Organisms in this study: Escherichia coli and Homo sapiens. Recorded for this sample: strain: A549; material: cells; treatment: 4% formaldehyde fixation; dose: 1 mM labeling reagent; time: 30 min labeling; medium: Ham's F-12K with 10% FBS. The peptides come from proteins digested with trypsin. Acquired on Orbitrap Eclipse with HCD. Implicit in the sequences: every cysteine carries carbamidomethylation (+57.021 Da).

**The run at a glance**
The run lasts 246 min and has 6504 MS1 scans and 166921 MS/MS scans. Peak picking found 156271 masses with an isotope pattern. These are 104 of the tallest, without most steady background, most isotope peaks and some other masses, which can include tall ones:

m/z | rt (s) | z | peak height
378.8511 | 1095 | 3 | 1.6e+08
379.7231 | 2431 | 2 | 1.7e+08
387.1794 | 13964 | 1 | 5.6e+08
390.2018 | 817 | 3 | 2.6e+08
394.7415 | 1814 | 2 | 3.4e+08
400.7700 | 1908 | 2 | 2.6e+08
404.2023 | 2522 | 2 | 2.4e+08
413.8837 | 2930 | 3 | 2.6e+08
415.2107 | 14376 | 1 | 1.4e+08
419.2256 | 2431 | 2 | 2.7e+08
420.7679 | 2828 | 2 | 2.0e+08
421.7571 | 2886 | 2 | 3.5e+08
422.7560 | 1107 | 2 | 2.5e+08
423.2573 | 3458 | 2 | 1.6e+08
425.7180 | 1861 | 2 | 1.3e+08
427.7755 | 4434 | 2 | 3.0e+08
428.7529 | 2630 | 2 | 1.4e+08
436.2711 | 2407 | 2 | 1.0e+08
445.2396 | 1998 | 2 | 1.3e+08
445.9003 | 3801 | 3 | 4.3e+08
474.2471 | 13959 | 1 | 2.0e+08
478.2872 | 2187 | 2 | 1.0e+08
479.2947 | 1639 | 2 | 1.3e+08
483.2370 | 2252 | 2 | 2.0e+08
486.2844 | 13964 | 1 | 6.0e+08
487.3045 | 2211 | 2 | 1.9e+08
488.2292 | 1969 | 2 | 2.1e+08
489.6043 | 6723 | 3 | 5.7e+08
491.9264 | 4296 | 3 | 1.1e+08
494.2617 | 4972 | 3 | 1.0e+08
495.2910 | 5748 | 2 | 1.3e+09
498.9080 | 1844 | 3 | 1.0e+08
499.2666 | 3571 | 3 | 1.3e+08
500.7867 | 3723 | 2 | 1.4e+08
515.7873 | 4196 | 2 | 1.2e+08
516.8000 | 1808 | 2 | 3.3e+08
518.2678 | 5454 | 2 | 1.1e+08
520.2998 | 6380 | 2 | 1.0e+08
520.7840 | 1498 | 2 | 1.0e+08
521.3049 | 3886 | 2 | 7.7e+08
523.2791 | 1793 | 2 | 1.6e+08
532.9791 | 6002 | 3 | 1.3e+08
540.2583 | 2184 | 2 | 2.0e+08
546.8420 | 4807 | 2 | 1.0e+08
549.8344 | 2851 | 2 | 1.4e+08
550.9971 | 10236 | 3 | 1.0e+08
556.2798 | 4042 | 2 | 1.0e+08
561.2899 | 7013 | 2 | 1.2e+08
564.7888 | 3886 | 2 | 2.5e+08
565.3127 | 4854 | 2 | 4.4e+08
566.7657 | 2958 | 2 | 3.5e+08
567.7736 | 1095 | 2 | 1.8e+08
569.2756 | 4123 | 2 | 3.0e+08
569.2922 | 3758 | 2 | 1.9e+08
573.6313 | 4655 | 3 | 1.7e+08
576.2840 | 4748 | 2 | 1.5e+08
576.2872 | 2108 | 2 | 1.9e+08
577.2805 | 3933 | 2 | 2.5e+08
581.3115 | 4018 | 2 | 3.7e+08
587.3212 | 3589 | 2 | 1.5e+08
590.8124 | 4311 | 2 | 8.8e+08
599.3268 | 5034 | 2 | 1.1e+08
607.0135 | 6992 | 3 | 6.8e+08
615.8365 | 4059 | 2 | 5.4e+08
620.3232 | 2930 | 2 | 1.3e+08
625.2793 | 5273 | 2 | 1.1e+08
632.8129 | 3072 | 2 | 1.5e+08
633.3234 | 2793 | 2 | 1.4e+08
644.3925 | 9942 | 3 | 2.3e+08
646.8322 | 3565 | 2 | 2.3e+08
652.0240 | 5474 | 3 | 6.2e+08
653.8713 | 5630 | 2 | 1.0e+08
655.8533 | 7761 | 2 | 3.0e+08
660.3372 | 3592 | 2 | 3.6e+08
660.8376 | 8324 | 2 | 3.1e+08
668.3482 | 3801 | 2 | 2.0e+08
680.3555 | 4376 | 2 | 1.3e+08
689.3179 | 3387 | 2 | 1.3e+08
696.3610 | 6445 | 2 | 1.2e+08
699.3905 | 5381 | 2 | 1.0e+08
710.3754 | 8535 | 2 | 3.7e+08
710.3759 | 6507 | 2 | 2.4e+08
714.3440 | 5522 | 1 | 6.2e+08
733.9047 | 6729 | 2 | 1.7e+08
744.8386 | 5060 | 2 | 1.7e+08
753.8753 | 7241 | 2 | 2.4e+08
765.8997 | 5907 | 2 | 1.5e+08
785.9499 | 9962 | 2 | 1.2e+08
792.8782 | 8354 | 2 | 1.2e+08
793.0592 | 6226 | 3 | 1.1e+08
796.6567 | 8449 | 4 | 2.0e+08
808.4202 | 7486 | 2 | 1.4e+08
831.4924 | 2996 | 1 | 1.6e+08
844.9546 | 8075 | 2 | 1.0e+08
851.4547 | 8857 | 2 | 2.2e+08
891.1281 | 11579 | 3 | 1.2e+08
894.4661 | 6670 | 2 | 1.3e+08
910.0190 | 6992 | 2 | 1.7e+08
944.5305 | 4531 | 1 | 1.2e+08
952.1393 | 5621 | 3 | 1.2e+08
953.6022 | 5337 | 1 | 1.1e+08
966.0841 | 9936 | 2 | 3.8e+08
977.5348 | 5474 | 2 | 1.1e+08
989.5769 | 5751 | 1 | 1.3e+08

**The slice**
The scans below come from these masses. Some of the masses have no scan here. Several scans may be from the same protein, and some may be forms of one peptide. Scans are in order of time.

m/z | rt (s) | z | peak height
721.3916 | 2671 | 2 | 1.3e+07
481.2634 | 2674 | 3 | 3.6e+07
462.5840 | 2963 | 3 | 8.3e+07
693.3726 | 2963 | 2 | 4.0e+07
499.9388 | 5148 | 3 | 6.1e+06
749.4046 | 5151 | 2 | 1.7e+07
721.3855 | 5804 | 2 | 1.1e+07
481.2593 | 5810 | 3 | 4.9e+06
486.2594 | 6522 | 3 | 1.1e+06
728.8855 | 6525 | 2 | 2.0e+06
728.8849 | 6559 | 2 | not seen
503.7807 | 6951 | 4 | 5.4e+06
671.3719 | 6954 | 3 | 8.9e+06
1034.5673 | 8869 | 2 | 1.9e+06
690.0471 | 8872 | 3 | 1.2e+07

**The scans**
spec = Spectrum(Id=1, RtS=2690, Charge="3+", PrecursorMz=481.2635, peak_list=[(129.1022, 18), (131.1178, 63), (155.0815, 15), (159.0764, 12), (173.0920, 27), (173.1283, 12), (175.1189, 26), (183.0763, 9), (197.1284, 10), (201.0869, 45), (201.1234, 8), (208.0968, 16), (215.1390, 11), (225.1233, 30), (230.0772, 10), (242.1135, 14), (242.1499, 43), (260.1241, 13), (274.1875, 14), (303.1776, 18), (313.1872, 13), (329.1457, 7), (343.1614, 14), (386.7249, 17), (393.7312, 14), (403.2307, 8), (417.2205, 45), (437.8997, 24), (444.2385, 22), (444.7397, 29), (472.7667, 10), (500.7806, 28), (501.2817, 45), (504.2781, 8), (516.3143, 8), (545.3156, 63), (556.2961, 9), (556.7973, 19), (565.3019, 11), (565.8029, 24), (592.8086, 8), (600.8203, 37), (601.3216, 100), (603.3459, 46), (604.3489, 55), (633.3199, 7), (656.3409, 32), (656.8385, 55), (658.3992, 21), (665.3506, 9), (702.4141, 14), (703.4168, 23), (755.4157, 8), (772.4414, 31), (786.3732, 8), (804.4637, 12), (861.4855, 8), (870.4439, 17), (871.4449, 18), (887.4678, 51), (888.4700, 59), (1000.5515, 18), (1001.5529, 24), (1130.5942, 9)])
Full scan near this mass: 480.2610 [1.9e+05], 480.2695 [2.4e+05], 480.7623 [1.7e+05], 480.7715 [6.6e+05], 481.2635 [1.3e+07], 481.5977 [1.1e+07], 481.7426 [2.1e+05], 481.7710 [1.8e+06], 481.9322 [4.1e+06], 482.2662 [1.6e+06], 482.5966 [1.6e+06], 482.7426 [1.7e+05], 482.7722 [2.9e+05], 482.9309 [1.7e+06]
Labelled peaks: {"545.3156": "y4+", "887.4678": "y7+", "417.2205": "y3+", "242.1499": "b2+", "600.8203": "y10++", "656.3409": "y11-NH3++", "772.4414": "y6+", "225.1233": "b2-NH3+", "500.7806": "y8++", "175.1189": "y1+", "444.2385": "y7++", "658.3992": "y5+", "303.1776": "y2+", "1000.5515": "y8+", "871.4449": "y7-NH3+ isotope", "386.7249": "y6++", "870.4439": "y7-NH3+", "343.1614": "internal IDN", "313.1872": "b3+", "565.3019": "y9++", "556.2961": "y9-H2O++", "755.4157": "y6-NH3+", "504.2781": "b9-H2O++", "329.1457": "internal QAE"}
Match: LQAEIDNIKNQR 0.99
From: Keratin, type II cytoskeletal 7 (KRT7, P08729) (or a close relative)
Another precursor seems to contribute: TGTVSLEVR, charge 2, m/z 481.27; its peaks: b2+ 159.0764, b3+ 260.1241, y2+ 274.1875, y3+ 403.2307, y4+ 516.3143, y5+ 603.3459, y6+ 702.4141

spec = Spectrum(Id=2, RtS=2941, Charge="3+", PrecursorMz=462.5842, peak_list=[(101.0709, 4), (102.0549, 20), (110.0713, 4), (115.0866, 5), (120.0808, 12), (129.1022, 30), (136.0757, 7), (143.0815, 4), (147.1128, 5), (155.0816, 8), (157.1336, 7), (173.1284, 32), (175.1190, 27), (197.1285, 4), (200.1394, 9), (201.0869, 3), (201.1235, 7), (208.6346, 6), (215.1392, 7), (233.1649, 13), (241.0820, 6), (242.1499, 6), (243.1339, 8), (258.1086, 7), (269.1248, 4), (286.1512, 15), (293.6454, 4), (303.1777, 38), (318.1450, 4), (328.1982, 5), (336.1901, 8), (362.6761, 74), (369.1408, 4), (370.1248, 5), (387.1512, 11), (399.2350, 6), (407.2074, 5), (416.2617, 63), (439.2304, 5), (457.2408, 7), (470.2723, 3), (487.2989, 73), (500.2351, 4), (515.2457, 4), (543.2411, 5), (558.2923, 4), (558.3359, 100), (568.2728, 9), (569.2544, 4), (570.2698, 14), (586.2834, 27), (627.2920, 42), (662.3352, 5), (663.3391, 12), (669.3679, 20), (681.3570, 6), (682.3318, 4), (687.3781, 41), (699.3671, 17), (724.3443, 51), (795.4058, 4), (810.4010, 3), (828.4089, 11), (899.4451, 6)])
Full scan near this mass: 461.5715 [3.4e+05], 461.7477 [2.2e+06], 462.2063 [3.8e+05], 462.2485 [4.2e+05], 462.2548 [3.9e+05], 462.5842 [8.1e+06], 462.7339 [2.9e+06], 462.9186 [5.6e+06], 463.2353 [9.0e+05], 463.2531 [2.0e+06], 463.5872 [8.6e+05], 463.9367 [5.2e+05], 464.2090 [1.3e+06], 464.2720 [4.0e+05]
Labelled peaks: {"558.3359": "y5+", "487.2989": "y4+", "416.2617": "y3+", "687.3781": "y6+", "303.1777": "y2+", "586.2834": "b5+", "175.1190": "y1+", "102.0549": "Imm-E", "669.3679": "y6-H2O+", "699.3671": "b6+", "286.1512": "y2-NH3+", "828.4089": "b7+", "387.1512": "internal QEE", "200.1394": "b2+", "568.2728": "b5-H2O+", "243.1339": "internal EL", "258.1086": "internal QE", "457.2408": "b4+", "215.1392": "internal EL-CO", "899.4451": "b8+", "399.2350": "y3-NH3+", "681.3570": "b6-H2O+", "208.6346": "y3++", "242.1499": "internal LQ", "328.1982": "b3+", "115.0866": "internal AA-CO", "439.2304": "b4-H2O+", "369.1408": "internal QEE-H2O", "515.2457": "internal KQEE", "558.2923": "a5+", "500.2351": "internal QEEL", "143.0815": "internal AA", "569.2544": "b5-NH3+", "293.6454": "b5++", "101.0709": "Imm-Q", "470.2723": "y4-NH3+", "201.0869": "internal EA", "810.4010": "b7-H2O+"}
Match: AKQEELEAALQR 0.98
From: Keratin, type II cytoskeletal 7 (KRT7, P08729) (or a close relative)

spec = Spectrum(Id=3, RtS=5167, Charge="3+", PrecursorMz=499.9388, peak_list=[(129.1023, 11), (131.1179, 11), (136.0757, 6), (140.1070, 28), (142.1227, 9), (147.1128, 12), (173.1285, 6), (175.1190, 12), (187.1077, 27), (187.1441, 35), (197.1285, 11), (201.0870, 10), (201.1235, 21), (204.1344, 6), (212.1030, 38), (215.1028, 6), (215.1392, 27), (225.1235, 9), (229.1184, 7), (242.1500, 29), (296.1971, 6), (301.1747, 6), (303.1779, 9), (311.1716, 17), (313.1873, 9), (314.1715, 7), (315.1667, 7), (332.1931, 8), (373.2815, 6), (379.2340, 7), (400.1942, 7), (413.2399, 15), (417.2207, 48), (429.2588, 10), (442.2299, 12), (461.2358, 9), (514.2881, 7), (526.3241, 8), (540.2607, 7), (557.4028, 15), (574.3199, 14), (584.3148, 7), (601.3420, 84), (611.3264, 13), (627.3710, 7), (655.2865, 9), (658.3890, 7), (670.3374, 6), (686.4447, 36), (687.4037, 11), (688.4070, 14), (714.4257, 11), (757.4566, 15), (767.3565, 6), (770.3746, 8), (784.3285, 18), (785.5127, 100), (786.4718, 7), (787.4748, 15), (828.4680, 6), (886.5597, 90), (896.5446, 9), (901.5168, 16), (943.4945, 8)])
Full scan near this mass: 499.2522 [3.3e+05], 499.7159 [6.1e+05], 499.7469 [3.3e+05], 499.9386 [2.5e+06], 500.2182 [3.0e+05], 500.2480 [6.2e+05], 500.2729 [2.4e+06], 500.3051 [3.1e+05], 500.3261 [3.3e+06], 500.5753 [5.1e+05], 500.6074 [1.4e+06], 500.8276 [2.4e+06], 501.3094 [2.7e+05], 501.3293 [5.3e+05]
Relative to scan 1, the neutral mass is about 56.03 Da heavier. The peaks in common include that scan's b2+, b3+, y1+, y2+ and y3+. Shifted by that mass: scan 1's y4+ to 601.3420, y5+ to 714.4257, y6+ to 828.4680, y7+ to 943.4945.
Labelled peaks: {"601.3420": "y4+", "417.2207": "y3+", "242.1500": "b2+", "442.2299": "b4+", "175.1190": "y1+", "714.4257": "y5+", "313.1873": "b3+", "303.1779": "y2+", "225.1235": "b2-NH3+", "943.4945": "y7+", "400.1942": "y3-NH3+", "314.1715": "internal AEI", "584.3148": "y4-NH3+", "828.4680": "y6+", "670.3374": "b6+", "301.1747": "y4++", "767.3565": "b7-NH3+"}
Match: LQAEIDNIK[Propionyl]NQR 0.90
From: Keratin, type II cytoskeletal 7 (KRT7, P08729) (or a close relative)

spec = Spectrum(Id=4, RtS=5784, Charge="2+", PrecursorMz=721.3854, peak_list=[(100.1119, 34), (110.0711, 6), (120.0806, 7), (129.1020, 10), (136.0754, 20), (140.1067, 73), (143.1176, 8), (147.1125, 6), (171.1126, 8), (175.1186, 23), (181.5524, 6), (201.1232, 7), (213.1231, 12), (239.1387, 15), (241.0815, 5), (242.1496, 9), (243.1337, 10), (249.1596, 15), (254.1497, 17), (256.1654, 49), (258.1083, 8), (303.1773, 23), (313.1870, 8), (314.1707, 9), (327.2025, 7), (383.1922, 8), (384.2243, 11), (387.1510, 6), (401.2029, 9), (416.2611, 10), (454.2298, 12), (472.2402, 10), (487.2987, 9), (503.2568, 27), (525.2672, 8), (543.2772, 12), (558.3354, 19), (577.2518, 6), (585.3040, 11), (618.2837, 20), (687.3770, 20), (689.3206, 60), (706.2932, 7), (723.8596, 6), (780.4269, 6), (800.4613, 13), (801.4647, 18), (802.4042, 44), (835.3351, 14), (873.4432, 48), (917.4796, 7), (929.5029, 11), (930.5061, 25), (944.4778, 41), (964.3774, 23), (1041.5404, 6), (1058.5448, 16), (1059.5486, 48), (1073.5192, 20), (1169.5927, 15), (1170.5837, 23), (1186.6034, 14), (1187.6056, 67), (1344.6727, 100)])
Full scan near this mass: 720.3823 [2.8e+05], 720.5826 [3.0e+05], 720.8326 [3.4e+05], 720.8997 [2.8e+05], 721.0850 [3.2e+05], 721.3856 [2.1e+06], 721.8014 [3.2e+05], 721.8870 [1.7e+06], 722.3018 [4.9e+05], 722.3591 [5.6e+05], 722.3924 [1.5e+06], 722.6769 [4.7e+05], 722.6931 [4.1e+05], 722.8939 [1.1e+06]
Relative to scan 2, this peptide measures about 56.03 Da heavier. Shared peaks include that scan's y1+, y2+, y3+, y4+, y5+ and y6+. Shifted by that mass: that scan's b2+ to 256.1654, b3+ to 384.2243.
Labelled peaks: {"256.1654": "b2+", "303.1773": "y2+", "175.1186": "y1+", "687.3770": "y6+", "558.3354": "y5+", "1058.5448": "y9+", "239.1387": "b2-NH3+", "1186.6034": "y10+", "800.4613": "y7+", "929.5029": "y8+", "384.2243": "b3+", "416.2611": "y3+", "487.2987": "y4+", "314.1707": "internal LEA", "313.1870": "internal ALQ", "387.1510": "internal QEE"}
Match: AK[Propionyl]QEELEAALQR 0.90
From: Keratin, type II cytoskeletal 7 (KRT7, P08729) (or a close relative)

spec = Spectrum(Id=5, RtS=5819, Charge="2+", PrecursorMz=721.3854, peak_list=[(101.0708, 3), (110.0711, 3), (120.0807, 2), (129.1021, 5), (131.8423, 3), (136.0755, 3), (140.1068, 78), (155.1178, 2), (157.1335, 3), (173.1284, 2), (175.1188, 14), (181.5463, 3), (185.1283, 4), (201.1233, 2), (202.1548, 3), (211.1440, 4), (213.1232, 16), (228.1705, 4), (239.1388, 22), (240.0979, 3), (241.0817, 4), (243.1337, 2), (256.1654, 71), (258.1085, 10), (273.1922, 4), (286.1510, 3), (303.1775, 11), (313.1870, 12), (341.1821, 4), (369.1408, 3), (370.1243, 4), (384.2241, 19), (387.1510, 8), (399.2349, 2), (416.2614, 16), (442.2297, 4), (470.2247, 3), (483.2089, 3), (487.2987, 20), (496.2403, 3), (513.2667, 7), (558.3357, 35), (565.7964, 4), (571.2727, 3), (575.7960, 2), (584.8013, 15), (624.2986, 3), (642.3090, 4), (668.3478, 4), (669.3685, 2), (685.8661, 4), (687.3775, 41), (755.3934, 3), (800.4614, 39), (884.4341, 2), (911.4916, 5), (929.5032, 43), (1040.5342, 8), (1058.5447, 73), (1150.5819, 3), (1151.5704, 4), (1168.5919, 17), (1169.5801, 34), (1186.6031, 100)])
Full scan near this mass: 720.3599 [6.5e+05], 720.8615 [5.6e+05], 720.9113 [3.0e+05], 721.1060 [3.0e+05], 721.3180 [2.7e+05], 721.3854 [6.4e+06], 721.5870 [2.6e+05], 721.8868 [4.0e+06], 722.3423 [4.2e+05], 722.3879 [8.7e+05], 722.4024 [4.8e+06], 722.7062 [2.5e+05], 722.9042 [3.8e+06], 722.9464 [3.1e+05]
The same precursor as scan 4. Recurring here: that scan's y3+, y4+, y5+, y6+, y7+, y8+, y9+ and y10+.
Labelled peaks: {"1186.6031": "y10+", "1058.5447": "y9+", "256.1654": "b2+", "929.5032": "y8+", "687.3775": "y6+", "800.4614": "y7+", "558.3357": "y5+", "1169.5801": "y10-NH3+", "239.1388": "b2-NH3+", "487.2987": "y4+", "384.2241": "b3+", "1168.5919": "y10-H2O+", "416.2614": "y3+", "584.8013": "y10-H2O++", "175.1188": "y1+", "313.1870": "internal K[Propionyl]Q", "303.1775": "y2+", "258.1085": "internal QE", "387.1510": "internal QEE", "1040.5342": "y9-H2O+", "513.2667": "b4+", "911.4916": "y8-H2O+", "685.8661": "y11++", "228.1705": "a2+", "185.1283": "internal AL", "442.2297": "internal K[Propionyl]QE", "642.3090": "b5+", "286.1510": "y2-NH3+", "157.1335": "internal AL-CO", "369.1408": "internal QEE-H2O", "755.3934": "b6+", "240.0979": "internal QE-H2O", "101.0708": "Imm-Q", "496.2403": "b4-NH3+", "624.2986": "b5-H2O+", "571.2727": "internal K[Propionyl]QEE", "243.1337": "internal EL", "669.3685": "y6-H2O+", "884.4341": "b7+", "399.2349": "y3-NH3+"}
Match: AK[Propionyl]QEELEAALQR 0.90
From: Keratin, type II cytoskeletal 7 (KRT7, P08729) (or a close relative)

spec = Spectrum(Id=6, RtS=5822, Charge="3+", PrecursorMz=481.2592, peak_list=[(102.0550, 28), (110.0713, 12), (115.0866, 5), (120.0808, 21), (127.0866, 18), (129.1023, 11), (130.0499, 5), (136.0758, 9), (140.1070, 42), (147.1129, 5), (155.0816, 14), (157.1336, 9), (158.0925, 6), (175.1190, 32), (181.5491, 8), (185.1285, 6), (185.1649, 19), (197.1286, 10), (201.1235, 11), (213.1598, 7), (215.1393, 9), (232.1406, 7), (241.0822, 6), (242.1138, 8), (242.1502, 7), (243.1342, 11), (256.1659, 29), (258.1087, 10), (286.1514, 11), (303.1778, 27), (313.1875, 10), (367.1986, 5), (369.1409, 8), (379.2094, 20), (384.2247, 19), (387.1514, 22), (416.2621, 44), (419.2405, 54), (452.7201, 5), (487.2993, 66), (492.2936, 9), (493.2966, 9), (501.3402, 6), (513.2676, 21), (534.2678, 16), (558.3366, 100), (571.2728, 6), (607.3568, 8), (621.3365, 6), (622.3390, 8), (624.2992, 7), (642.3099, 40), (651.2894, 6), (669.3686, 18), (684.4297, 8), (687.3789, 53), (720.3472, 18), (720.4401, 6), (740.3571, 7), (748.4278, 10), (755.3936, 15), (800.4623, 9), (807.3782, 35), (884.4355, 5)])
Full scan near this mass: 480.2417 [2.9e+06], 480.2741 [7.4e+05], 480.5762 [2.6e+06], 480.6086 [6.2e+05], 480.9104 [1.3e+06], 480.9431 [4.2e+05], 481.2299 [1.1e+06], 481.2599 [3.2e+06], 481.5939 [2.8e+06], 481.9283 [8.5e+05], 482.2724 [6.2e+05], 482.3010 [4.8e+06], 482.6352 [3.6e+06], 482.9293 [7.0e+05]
The same neutral mass as scan 4, at another charge. Recurring here: scan 4's b3+, y1+, y2+, y3+, y4+, y5+, y6+ and y7+.
Labelled peaks: {"558.3366": "y5+", "487.2993": "y4+", "687.3789": "y6+", "416.2621": "y3+", "642.3099": "b5+", "175.1190": "y1+", "256.1659": "b2+", "102.0550": "Imm-E", "303.1778": "y2+", "387.1514": "internal QEE", "513.2676": "b4+", "384.2247": "b3+", "669.3686": "y6-H2O+", "755.3936": "b6+", "243.1342": "internal EL", "286.1514": "y2-NH3+", "258.1087": "internal QE", "313.1875": "internal K[Propionyl]Q", "800.4623": "y7+", "157.1336": "internal AL-CO", "215.1393": "internal EL-CO", "369.1409": "internal QEE-H2O", "242.1502": "internal LQ", "624.2992": "b5-H2O+", "185.1285": "internal AL", "158.0925": "y1-NH3+", "571.2728": "internal K[Propionyl]QEE", "884.4355": "b7+", "367.1986": "b3-NH3+"}
Match: AK[Propionyl]QEELEAALQR 0.80; anything else 0.20
From: Keratin, type II cytoskeletal 7 (KRT7, P08729) (or a close relative), if the peptide is right

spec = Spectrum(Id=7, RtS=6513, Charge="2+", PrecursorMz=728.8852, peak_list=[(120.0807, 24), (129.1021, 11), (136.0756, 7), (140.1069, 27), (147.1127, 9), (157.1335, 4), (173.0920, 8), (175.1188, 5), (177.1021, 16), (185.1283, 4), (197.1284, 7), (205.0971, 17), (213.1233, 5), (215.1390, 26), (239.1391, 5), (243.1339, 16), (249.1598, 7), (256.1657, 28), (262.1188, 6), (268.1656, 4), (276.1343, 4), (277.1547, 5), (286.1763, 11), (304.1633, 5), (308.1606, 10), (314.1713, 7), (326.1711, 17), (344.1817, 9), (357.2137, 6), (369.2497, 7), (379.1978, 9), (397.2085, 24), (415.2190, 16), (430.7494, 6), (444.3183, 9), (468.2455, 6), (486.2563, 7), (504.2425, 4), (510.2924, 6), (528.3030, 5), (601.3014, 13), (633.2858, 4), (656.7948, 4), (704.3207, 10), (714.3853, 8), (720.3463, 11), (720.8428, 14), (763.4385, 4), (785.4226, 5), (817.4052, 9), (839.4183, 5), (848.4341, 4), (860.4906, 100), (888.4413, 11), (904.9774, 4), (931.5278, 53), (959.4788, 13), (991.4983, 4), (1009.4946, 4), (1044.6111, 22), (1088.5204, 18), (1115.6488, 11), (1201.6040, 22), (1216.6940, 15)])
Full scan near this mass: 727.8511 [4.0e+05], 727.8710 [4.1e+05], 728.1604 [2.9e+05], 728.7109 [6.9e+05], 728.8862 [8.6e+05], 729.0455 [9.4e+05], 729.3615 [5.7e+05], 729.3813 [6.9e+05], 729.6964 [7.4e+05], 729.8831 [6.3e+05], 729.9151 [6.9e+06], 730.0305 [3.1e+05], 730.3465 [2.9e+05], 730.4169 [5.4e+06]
Labelled peaks: {"256.1657": "b2+", "1201.6040": "y11+", "1088.5204": "y10+", "601.3014": "y11++", "959.4788": "y9+", "888.4413": "y8+", "704.3207": "y6+", "817.4052": "y7+", "369.2497": "b3+", "175.1188": "y1+", "304.1633": "y2+", "239.1391": "b2-NH3+", "504.2425": "y4+", "633.2858": "y5+"}
Match: AK[Propionyl]LEAAIAEAEER 0.90
From: Keratin, type II cytoskeletal 7 (KRT7, P08729) (or a close relative)

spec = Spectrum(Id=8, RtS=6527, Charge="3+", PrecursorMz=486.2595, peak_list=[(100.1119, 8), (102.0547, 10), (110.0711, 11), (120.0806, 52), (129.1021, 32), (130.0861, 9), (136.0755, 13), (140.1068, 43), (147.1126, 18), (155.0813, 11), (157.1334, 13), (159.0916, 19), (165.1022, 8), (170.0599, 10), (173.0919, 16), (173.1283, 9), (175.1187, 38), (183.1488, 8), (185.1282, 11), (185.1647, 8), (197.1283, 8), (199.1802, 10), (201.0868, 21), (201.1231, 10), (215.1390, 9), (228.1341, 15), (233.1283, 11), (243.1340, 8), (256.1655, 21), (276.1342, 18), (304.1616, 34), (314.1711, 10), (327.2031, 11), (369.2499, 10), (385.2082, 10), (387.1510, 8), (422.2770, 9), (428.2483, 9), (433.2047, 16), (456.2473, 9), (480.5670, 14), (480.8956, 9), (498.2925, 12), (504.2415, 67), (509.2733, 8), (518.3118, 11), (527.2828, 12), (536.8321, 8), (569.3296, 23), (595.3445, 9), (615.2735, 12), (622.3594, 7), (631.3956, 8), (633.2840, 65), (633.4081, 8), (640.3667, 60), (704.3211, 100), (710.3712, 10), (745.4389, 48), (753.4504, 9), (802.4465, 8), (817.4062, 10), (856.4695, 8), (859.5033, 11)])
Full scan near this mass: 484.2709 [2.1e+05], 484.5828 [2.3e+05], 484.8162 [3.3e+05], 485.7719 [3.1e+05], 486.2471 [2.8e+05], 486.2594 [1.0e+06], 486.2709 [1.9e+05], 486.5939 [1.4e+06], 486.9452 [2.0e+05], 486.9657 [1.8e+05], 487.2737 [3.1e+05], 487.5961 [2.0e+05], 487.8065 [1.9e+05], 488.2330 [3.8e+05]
Same neutral mass as scan 7, at another charge and at about the same time. Recurring here: that scan's b2+, b3+, y1+, y2+, y4+, y5+, y6+ and y7+.
Labelled peaks: {"704.3211": "y6+", "504.2415": "y4+", "633.2840": "y5+", "640.3667": "b6+", "175.1187": "y1+", "304.1616": "y2+", "569.3296": "b5+", "256.1655": "b2+", "201.0868": "internal EA", "173.0919": "internal EA-CO", "433.2047": "y3+", "498.2925": "b4+", "615.2735": "y5-H2O+", "327.2031": "internal AAIA", "185.1282": "b3++", "102.0547": "Imm-E", "369.2499": "b3+", "817.4062": "y7+", "385.2082": "internal LEAA", "314.1711": "internal LEA", "753.4504": "b7+", "215.1390": "internal LE-CO", "243.1340": "internal LE", "622.3594": "b6-H2O+"}
Match: AK[Propionyl]LEAAIAEAEER 0.85; anything else 0.15
From: Keratin, type II cytoskeletal 7 (KRT7, P08729) (or a close relative)

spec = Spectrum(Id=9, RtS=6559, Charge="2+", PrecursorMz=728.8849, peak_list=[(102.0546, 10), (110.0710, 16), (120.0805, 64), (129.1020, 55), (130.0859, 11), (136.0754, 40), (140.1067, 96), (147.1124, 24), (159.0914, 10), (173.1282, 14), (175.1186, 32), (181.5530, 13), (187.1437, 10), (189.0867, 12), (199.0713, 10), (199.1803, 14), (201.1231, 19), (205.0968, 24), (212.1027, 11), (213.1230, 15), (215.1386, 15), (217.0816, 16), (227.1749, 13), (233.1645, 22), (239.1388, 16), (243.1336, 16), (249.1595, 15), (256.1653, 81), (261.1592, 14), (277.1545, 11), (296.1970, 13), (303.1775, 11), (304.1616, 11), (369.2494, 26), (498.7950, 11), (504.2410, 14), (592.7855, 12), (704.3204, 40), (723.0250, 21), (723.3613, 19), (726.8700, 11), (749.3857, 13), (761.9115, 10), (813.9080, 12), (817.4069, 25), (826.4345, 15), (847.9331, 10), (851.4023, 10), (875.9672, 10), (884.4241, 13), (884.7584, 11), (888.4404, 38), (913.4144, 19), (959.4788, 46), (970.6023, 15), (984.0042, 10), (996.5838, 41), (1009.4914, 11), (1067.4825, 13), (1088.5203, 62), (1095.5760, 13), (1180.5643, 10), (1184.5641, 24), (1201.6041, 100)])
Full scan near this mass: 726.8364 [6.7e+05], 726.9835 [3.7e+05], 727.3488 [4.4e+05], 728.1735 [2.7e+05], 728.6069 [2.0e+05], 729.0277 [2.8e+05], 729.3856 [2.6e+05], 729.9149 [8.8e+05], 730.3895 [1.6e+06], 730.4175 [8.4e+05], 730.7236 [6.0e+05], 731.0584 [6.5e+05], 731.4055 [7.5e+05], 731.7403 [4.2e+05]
The same precursor as scan 7. The peaks in common include that scan's y2+, y4+, y6+, y7+, y8+, y9+, y10+ and y11+.
Labelled peaks: {"1201.6041": "y11+", "256.1653": "b2+", "1088.5203": "y10+", "959.4788": "y9+", "704.3204": "y6+", "888.4404": "y8+", "175.1186": "y1+", "369.2494": "b3+", "817.4069": "y7+", "239.1388": "b2-NH3+", "504.2410": "y4+", "304.1616": "y2+", "102.0546": "Imm-E"}
Match: AK[Propionyl]LEAAIAEAEER 0.90
From: Keratin, type II cytoskeletal 7 (KRT7, P08729) (or a close relative)

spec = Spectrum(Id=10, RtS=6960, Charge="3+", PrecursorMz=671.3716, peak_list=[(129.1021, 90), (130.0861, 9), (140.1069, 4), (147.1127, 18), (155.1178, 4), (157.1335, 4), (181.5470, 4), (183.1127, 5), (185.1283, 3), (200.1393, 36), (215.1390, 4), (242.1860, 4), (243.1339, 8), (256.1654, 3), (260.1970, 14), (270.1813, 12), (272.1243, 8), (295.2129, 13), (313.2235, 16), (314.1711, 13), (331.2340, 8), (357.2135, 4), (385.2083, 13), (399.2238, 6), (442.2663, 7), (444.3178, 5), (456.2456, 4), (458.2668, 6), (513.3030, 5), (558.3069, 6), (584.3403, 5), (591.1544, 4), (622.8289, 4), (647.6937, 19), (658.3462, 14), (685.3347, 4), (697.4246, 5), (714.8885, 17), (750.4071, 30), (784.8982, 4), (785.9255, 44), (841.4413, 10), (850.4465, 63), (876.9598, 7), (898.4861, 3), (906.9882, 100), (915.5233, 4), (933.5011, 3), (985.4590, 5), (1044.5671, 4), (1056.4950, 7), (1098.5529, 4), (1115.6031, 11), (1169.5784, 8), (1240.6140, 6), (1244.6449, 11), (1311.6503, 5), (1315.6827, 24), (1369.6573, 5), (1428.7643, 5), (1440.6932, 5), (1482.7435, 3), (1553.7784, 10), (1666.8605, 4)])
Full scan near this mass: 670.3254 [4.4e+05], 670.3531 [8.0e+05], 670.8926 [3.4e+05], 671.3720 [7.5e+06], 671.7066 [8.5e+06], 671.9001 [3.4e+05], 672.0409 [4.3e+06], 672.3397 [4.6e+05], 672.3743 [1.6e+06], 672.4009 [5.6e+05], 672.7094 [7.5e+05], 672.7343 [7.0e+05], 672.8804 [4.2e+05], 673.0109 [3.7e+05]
Labelled peaks: {"906.9882": "y17++", "129.1021": "y1-H2O+", "850.4465": "y16++", "785.9255": "y15++", "200.1393": "b2+", "750.4071": "y14++", "1315.6827": "y12+", "647.6937": "y18+++", "147.1127": "y1+", "714.8885": "y13++", "313.2235": "b3+", "260.1970": "y2+", "658.3462": "y12++", "295.2129": "b3-H2O+", "385.2083": "internal LEAA", "314.1711": "internal LEA", "1244.6449": "y11+", "1115.6031": "y10+", "841.4413": "b16++", "130.0861": "y1-NH3+", "243.1339": "internal LE", "272.1243": "internal EAA", "331.2340": "y3+", "442.2663": "b4+", "876.9598": "b17++", "558.3069": "y10++", "458.2668": "y8++", "1428.7643": "y13+", "697.4246": "b7+", "584.3403": "b6+", "444.3178": "y4+", "183.1127": "b2-NH3+", "513.3030": "b5+", "157.1335": "internal AI-CO", "1044.5671": "y9+", "215.1390": "internal LE-CO", "242.1860": "y2-H2O+", "622.8289": "y11++", "784.8982": "b15++", "915.5233": "y8+", "256.1654": "internal AAI", "185.1283": "internal AI", "933.5011": "b18++"}
Match: AKLEAAIAEAEERGELALK 0.99
From: Keratin, type II cytoskeletal 7 (KRT7, P08729) (or a close relative)

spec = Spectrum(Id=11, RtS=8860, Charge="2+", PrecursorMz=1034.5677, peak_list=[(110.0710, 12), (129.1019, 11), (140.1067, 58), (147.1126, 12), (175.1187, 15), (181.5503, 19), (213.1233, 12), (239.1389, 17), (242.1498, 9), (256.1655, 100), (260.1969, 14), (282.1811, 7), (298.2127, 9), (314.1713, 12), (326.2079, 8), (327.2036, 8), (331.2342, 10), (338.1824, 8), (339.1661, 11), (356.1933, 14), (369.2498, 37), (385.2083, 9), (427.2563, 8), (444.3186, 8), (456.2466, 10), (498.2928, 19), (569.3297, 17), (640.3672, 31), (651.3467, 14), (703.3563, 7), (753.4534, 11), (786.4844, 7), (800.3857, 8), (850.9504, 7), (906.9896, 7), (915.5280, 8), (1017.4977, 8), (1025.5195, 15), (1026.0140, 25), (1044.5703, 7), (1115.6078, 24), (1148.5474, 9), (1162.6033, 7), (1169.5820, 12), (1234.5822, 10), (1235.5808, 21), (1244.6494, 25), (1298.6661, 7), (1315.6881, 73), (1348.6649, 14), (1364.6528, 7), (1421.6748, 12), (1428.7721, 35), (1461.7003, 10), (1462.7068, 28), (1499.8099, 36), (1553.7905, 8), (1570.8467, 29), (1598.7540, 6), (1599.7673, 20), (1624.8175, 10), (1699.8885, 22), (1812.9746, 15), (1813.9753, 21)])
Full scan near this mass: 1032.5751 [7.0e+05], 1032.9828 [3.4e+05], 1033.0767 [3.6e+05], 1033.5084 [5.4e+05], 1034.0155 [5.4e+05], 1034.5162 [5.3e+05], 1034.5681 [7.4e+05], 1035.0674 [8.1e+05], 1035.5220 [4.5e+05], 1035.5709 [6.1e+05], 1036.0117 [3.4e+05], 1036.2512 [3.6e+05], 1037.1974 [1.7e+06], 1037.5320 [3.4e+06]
Compared with scan 10, the neutral mass is about 56.03 Da heavier. Recurring here: scan 10's y4+, y8+, y9+, y10+, y11+, y12+, y13+ and y17++. Shifted by that mass: scan 10's b2+ to 256.1655, b3+ to 369.2498, b4+ to 498.2928, b5+ to 569.3297, b6+ to 640.3672.
Labelled peaks: {"256.1655": "b2+", "1315.6881": "y12+", "369.2498": "b3+", "1499.8099": "y14+", "1428.7721": "y13+", "640.3672": "b6+", "1570.8467": "y15+", "1244.6494": "y11+", "1115.6078": "y10+", "1699.8885": "y16+", "1813.9753": "y17+ isotope", "498.2928": "b4+", "569.3297": "b5+", "239.1389": "b2-NH3+", "1812.9746": "y17+", "260.1969": "y2+", "314.1713": "internal LEA", "147.1126": "y1+", "129.1019": "y1-H2O+", "753.4534": "b7+", "331.2342": "y3+", "1624.8175": "b15+", "298.2127": "internal K[Propionyl]L", "385.2083": "internal LEAA", "327.2036": "internal AAIA", "444.3186": "y4+", "915.5280": "y8+", "427.2563": "internal K[Propionyl]LE", "906.9896": "y17++", "1044.5703": "y9+", "1298.6661": "y12-NH3+", "786.4844": "y7+"}
Match: AK[Propionyl]LEAAIAEAEERGELALK 0.90
From: Keratin, type II cytoskeletal 7 (KRT7, P08729) (or a close relative)

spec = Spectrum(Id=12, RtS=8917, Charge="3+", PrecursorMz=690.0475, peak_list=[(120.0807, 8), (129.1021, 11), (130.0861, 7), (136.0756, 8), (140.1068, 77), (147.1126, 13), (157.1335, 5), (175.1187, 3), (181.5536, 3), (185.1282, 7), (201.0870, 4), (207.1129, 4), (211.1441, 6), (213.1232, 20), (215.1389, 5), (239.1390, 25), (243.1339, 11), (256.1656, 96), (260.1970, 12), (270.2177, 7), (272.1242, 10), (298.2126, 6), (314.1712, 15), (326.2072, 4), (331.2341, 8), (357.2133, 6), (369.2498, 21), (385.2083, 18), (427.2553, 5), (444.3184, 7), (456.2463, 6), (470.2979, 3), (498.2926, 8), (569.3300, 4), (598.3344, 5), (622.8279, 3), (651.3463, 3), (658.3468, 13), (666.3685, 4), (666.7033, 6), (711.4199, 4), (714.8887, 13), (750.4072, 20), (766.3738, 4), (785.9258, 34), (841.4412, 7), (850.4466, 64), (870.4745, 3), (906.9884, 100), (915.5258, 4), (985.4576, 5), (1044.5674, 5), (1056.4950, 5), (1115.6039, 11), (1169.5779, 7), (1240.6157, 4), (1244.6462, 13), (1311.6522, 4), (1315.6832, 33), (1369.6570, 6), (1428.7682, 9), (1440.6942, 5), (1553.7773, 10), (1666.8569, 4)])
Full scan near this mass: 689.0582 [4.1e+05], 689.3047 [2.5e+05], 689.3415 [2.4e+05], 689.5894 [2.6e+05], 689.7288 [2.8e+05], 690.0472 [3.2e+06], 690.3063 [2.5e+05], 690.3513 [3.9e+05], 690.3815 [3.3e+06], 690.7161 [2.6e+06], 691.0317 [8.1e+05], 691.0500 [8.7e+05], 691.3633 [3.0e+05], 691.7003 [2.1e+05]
Same neutral mass as scan 11, in a different charge state. Shared peaks include that scan's y4+, y8+, y9+, y10+, y11+, y12+, y13+ and y17++.
Labelled peaks: {"906.9884": "y17++", "256.1656": "b2+", "850.4466": "y16++", "785.9258": "y15++", "1315.6832": "y12+", "239.1390": "b2-NH3+", "369.2498": "b3+", "750.4072": "y14++", "385.2083": "internal LEAA", "314.1712": "internal LEA", "714.8887": "y13++", "1244.6462": "y11+", "658.3468": "y12++", "147.1126": "y1+", "260.1970": "y2+", "243.1339": "internal LE", "1115.6039": "y10+", "129.1021": "y1-H2O+", "272.1242": "internal EAA", "1428.7682": "y13+", "498.2926": "b4+", "331.2341": "y3+", "270.2177": "internal K[Propionyl]L-CO", "185.1282": "b3++", "444.3184": "y4+", "130.0861": "y1-NH3+", "841.4412": "y16-H2O++", "666.7033": "y18+++ isotope", "298.2126": "internal K[Propionyl]L", "215.1389": "internal LE-CO", "1044.5674": "y9+", "427.2553": "internal K[Propionyl]LE", "915.5258": "y8+", "201.0870": "internal EA", "569.3300": "b5+", "666.3685": "y18+++", "470.2979": "a4+", "622.8279": "y11++"}
Match: AK[Propionyl]LEAAIAEAEERGELALK 0.90
From: Keratin, type II cytoskeletal 7 (KRT7, P08729) (or a close relative)

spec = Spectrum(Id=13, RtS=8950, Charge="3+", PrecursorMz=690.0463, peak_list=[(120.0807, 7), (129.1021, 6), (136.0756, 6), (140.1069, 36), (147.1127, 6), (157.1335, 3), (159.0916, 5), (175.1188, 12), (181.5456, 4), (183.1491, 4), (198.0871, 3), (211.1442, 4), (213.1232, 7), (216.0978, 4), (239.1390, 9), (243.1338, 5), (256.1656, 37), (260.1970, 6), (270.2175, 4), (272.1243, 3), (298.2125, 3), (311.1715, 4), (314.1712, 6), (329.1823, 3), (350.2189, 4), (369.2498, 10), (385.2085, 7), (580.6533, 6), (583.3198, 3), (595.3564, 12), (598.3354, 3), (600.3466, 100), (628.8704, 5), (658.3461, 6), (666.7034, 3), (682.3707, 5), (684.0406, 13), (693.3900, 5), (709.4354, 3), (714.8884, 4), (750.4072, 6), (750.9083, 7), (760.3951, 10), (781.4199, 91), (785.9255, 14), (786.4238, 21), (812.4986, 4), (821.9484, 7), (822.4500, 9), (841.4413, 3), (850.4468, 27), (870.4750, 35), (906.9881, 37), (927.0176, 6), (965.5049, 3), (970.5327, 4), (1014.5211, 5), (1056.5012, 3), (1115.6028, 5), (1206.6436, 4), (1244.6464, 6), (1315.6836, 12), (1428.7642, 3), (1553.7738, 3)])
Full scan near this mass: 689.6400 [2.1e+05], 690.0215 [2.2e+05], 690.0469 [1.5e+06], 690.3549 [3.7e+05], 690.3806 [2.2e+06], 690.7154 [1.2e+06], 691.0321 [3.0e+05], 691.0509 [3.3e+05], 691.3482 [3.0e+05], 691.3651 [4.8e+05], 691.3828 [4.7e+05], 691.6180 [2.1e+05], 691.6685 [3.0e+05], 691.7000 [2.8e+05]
The same precursor as scan 12. The peaks in common include that scan's y12+, y12++, y13+, y13++, y14++, y15++, y16++ and y17++.
Labelled peaks: {"256.1656": "b2+", "906.9881": "y17++", "850.4468": "y16++", "786.4238": "y15++ isotope", "785.9255": "y15++", "684.0406": "precursor-H2O+++", "1315.6836": "y12+", "369.2498": "b3+", "239.1390": "b2-NH3+", "750.9083": "y14++ isotope", "385.2085": "internal LEAA", "750.4072": "y14++", "129.1021": "y1-H2O+", "147.1127": "y1+", "658.3461": "y12++", "260.1970": "y2+", "314.1712": "internal LEA", "1244.6464": "y11+", "1115.6028": "y10+", "714.8884": "y13++", "272.1243": "internal EAA", "298.2125": "internal LAL", "841.4413": "y16-H2O++", "1428.7642": "y13+"}
Match: AK[Propionyl]LEAAIAEAEERGELALK 0.90
From: Keratin, type II cytoskeletal 7 (KRT7, P08729) (or a close relative)

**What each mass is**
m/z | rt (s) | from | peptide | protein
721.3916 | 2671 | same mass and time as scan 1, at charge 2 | LQAEIDNIKNQR | KRT7 (or a close relative)
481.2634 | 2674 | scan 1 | LQAEIDNIKNQR | KRT7 (or a close relative)
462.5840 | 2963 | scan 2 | AKQEELEAALQR | KRT7 (or a close relative)
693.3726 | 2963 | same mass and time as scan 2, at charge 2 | AKQEELEAALQR | KRT7 (or a close relative)
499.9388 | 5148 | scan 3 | LQAEIDNIK[Propionyl]NQR | KRT7 (or a close relative)
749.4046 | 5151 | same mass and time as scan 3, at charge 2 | LQAEIDNIK[Propionyl]NQR | KRT7 (or a close relative)
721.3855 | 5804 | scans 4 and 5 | AK[Propionyl]QEELEAALQR | KRT7 (or a close relative)
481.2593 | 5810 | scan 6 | AK[Propionyl]QEELEAALQR (uncertain) | KRT7 (or a close relative), if the peptide is right
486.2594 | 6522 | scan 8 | AK[Propionyl]LEAAIAEAEER | KRT7 (or a close relative)
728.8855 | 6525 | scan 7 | AK[Propionyl]LEAAIAEAEER | KRT7 (or a close relative)
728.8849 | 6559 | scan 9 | AK[Propionyl]LEAAIAEAEER | KRT7 (or a close relative)
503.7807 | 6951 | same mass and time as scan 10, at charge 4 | AKLEAAIAEAEERGELALK | KRT7 (or a close relative)
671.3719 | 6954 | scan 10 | AKLEAAIAEAEERGELALK | KRT7 (or a close relative)
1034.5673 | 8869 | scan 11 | AK[Propionyl]LEAAIAEAEERGELALK | KRT7 (or a close relative)
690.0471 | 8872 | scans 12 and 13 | AK[Propionyl]LEAAIAEAEERGELALK | KRT7 (or a close relative)

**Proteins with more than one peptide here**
- Scans 1, 2, 3, 4, 5, 7, 8, 9, 10, 11, 12 and 13: 4 peptides of Keratin, type II cytoskeletal 7 (KRT7, P08729). These scans cover residues 318-348 and 352-363 of its 469 residues. Scan 6 may belong here too.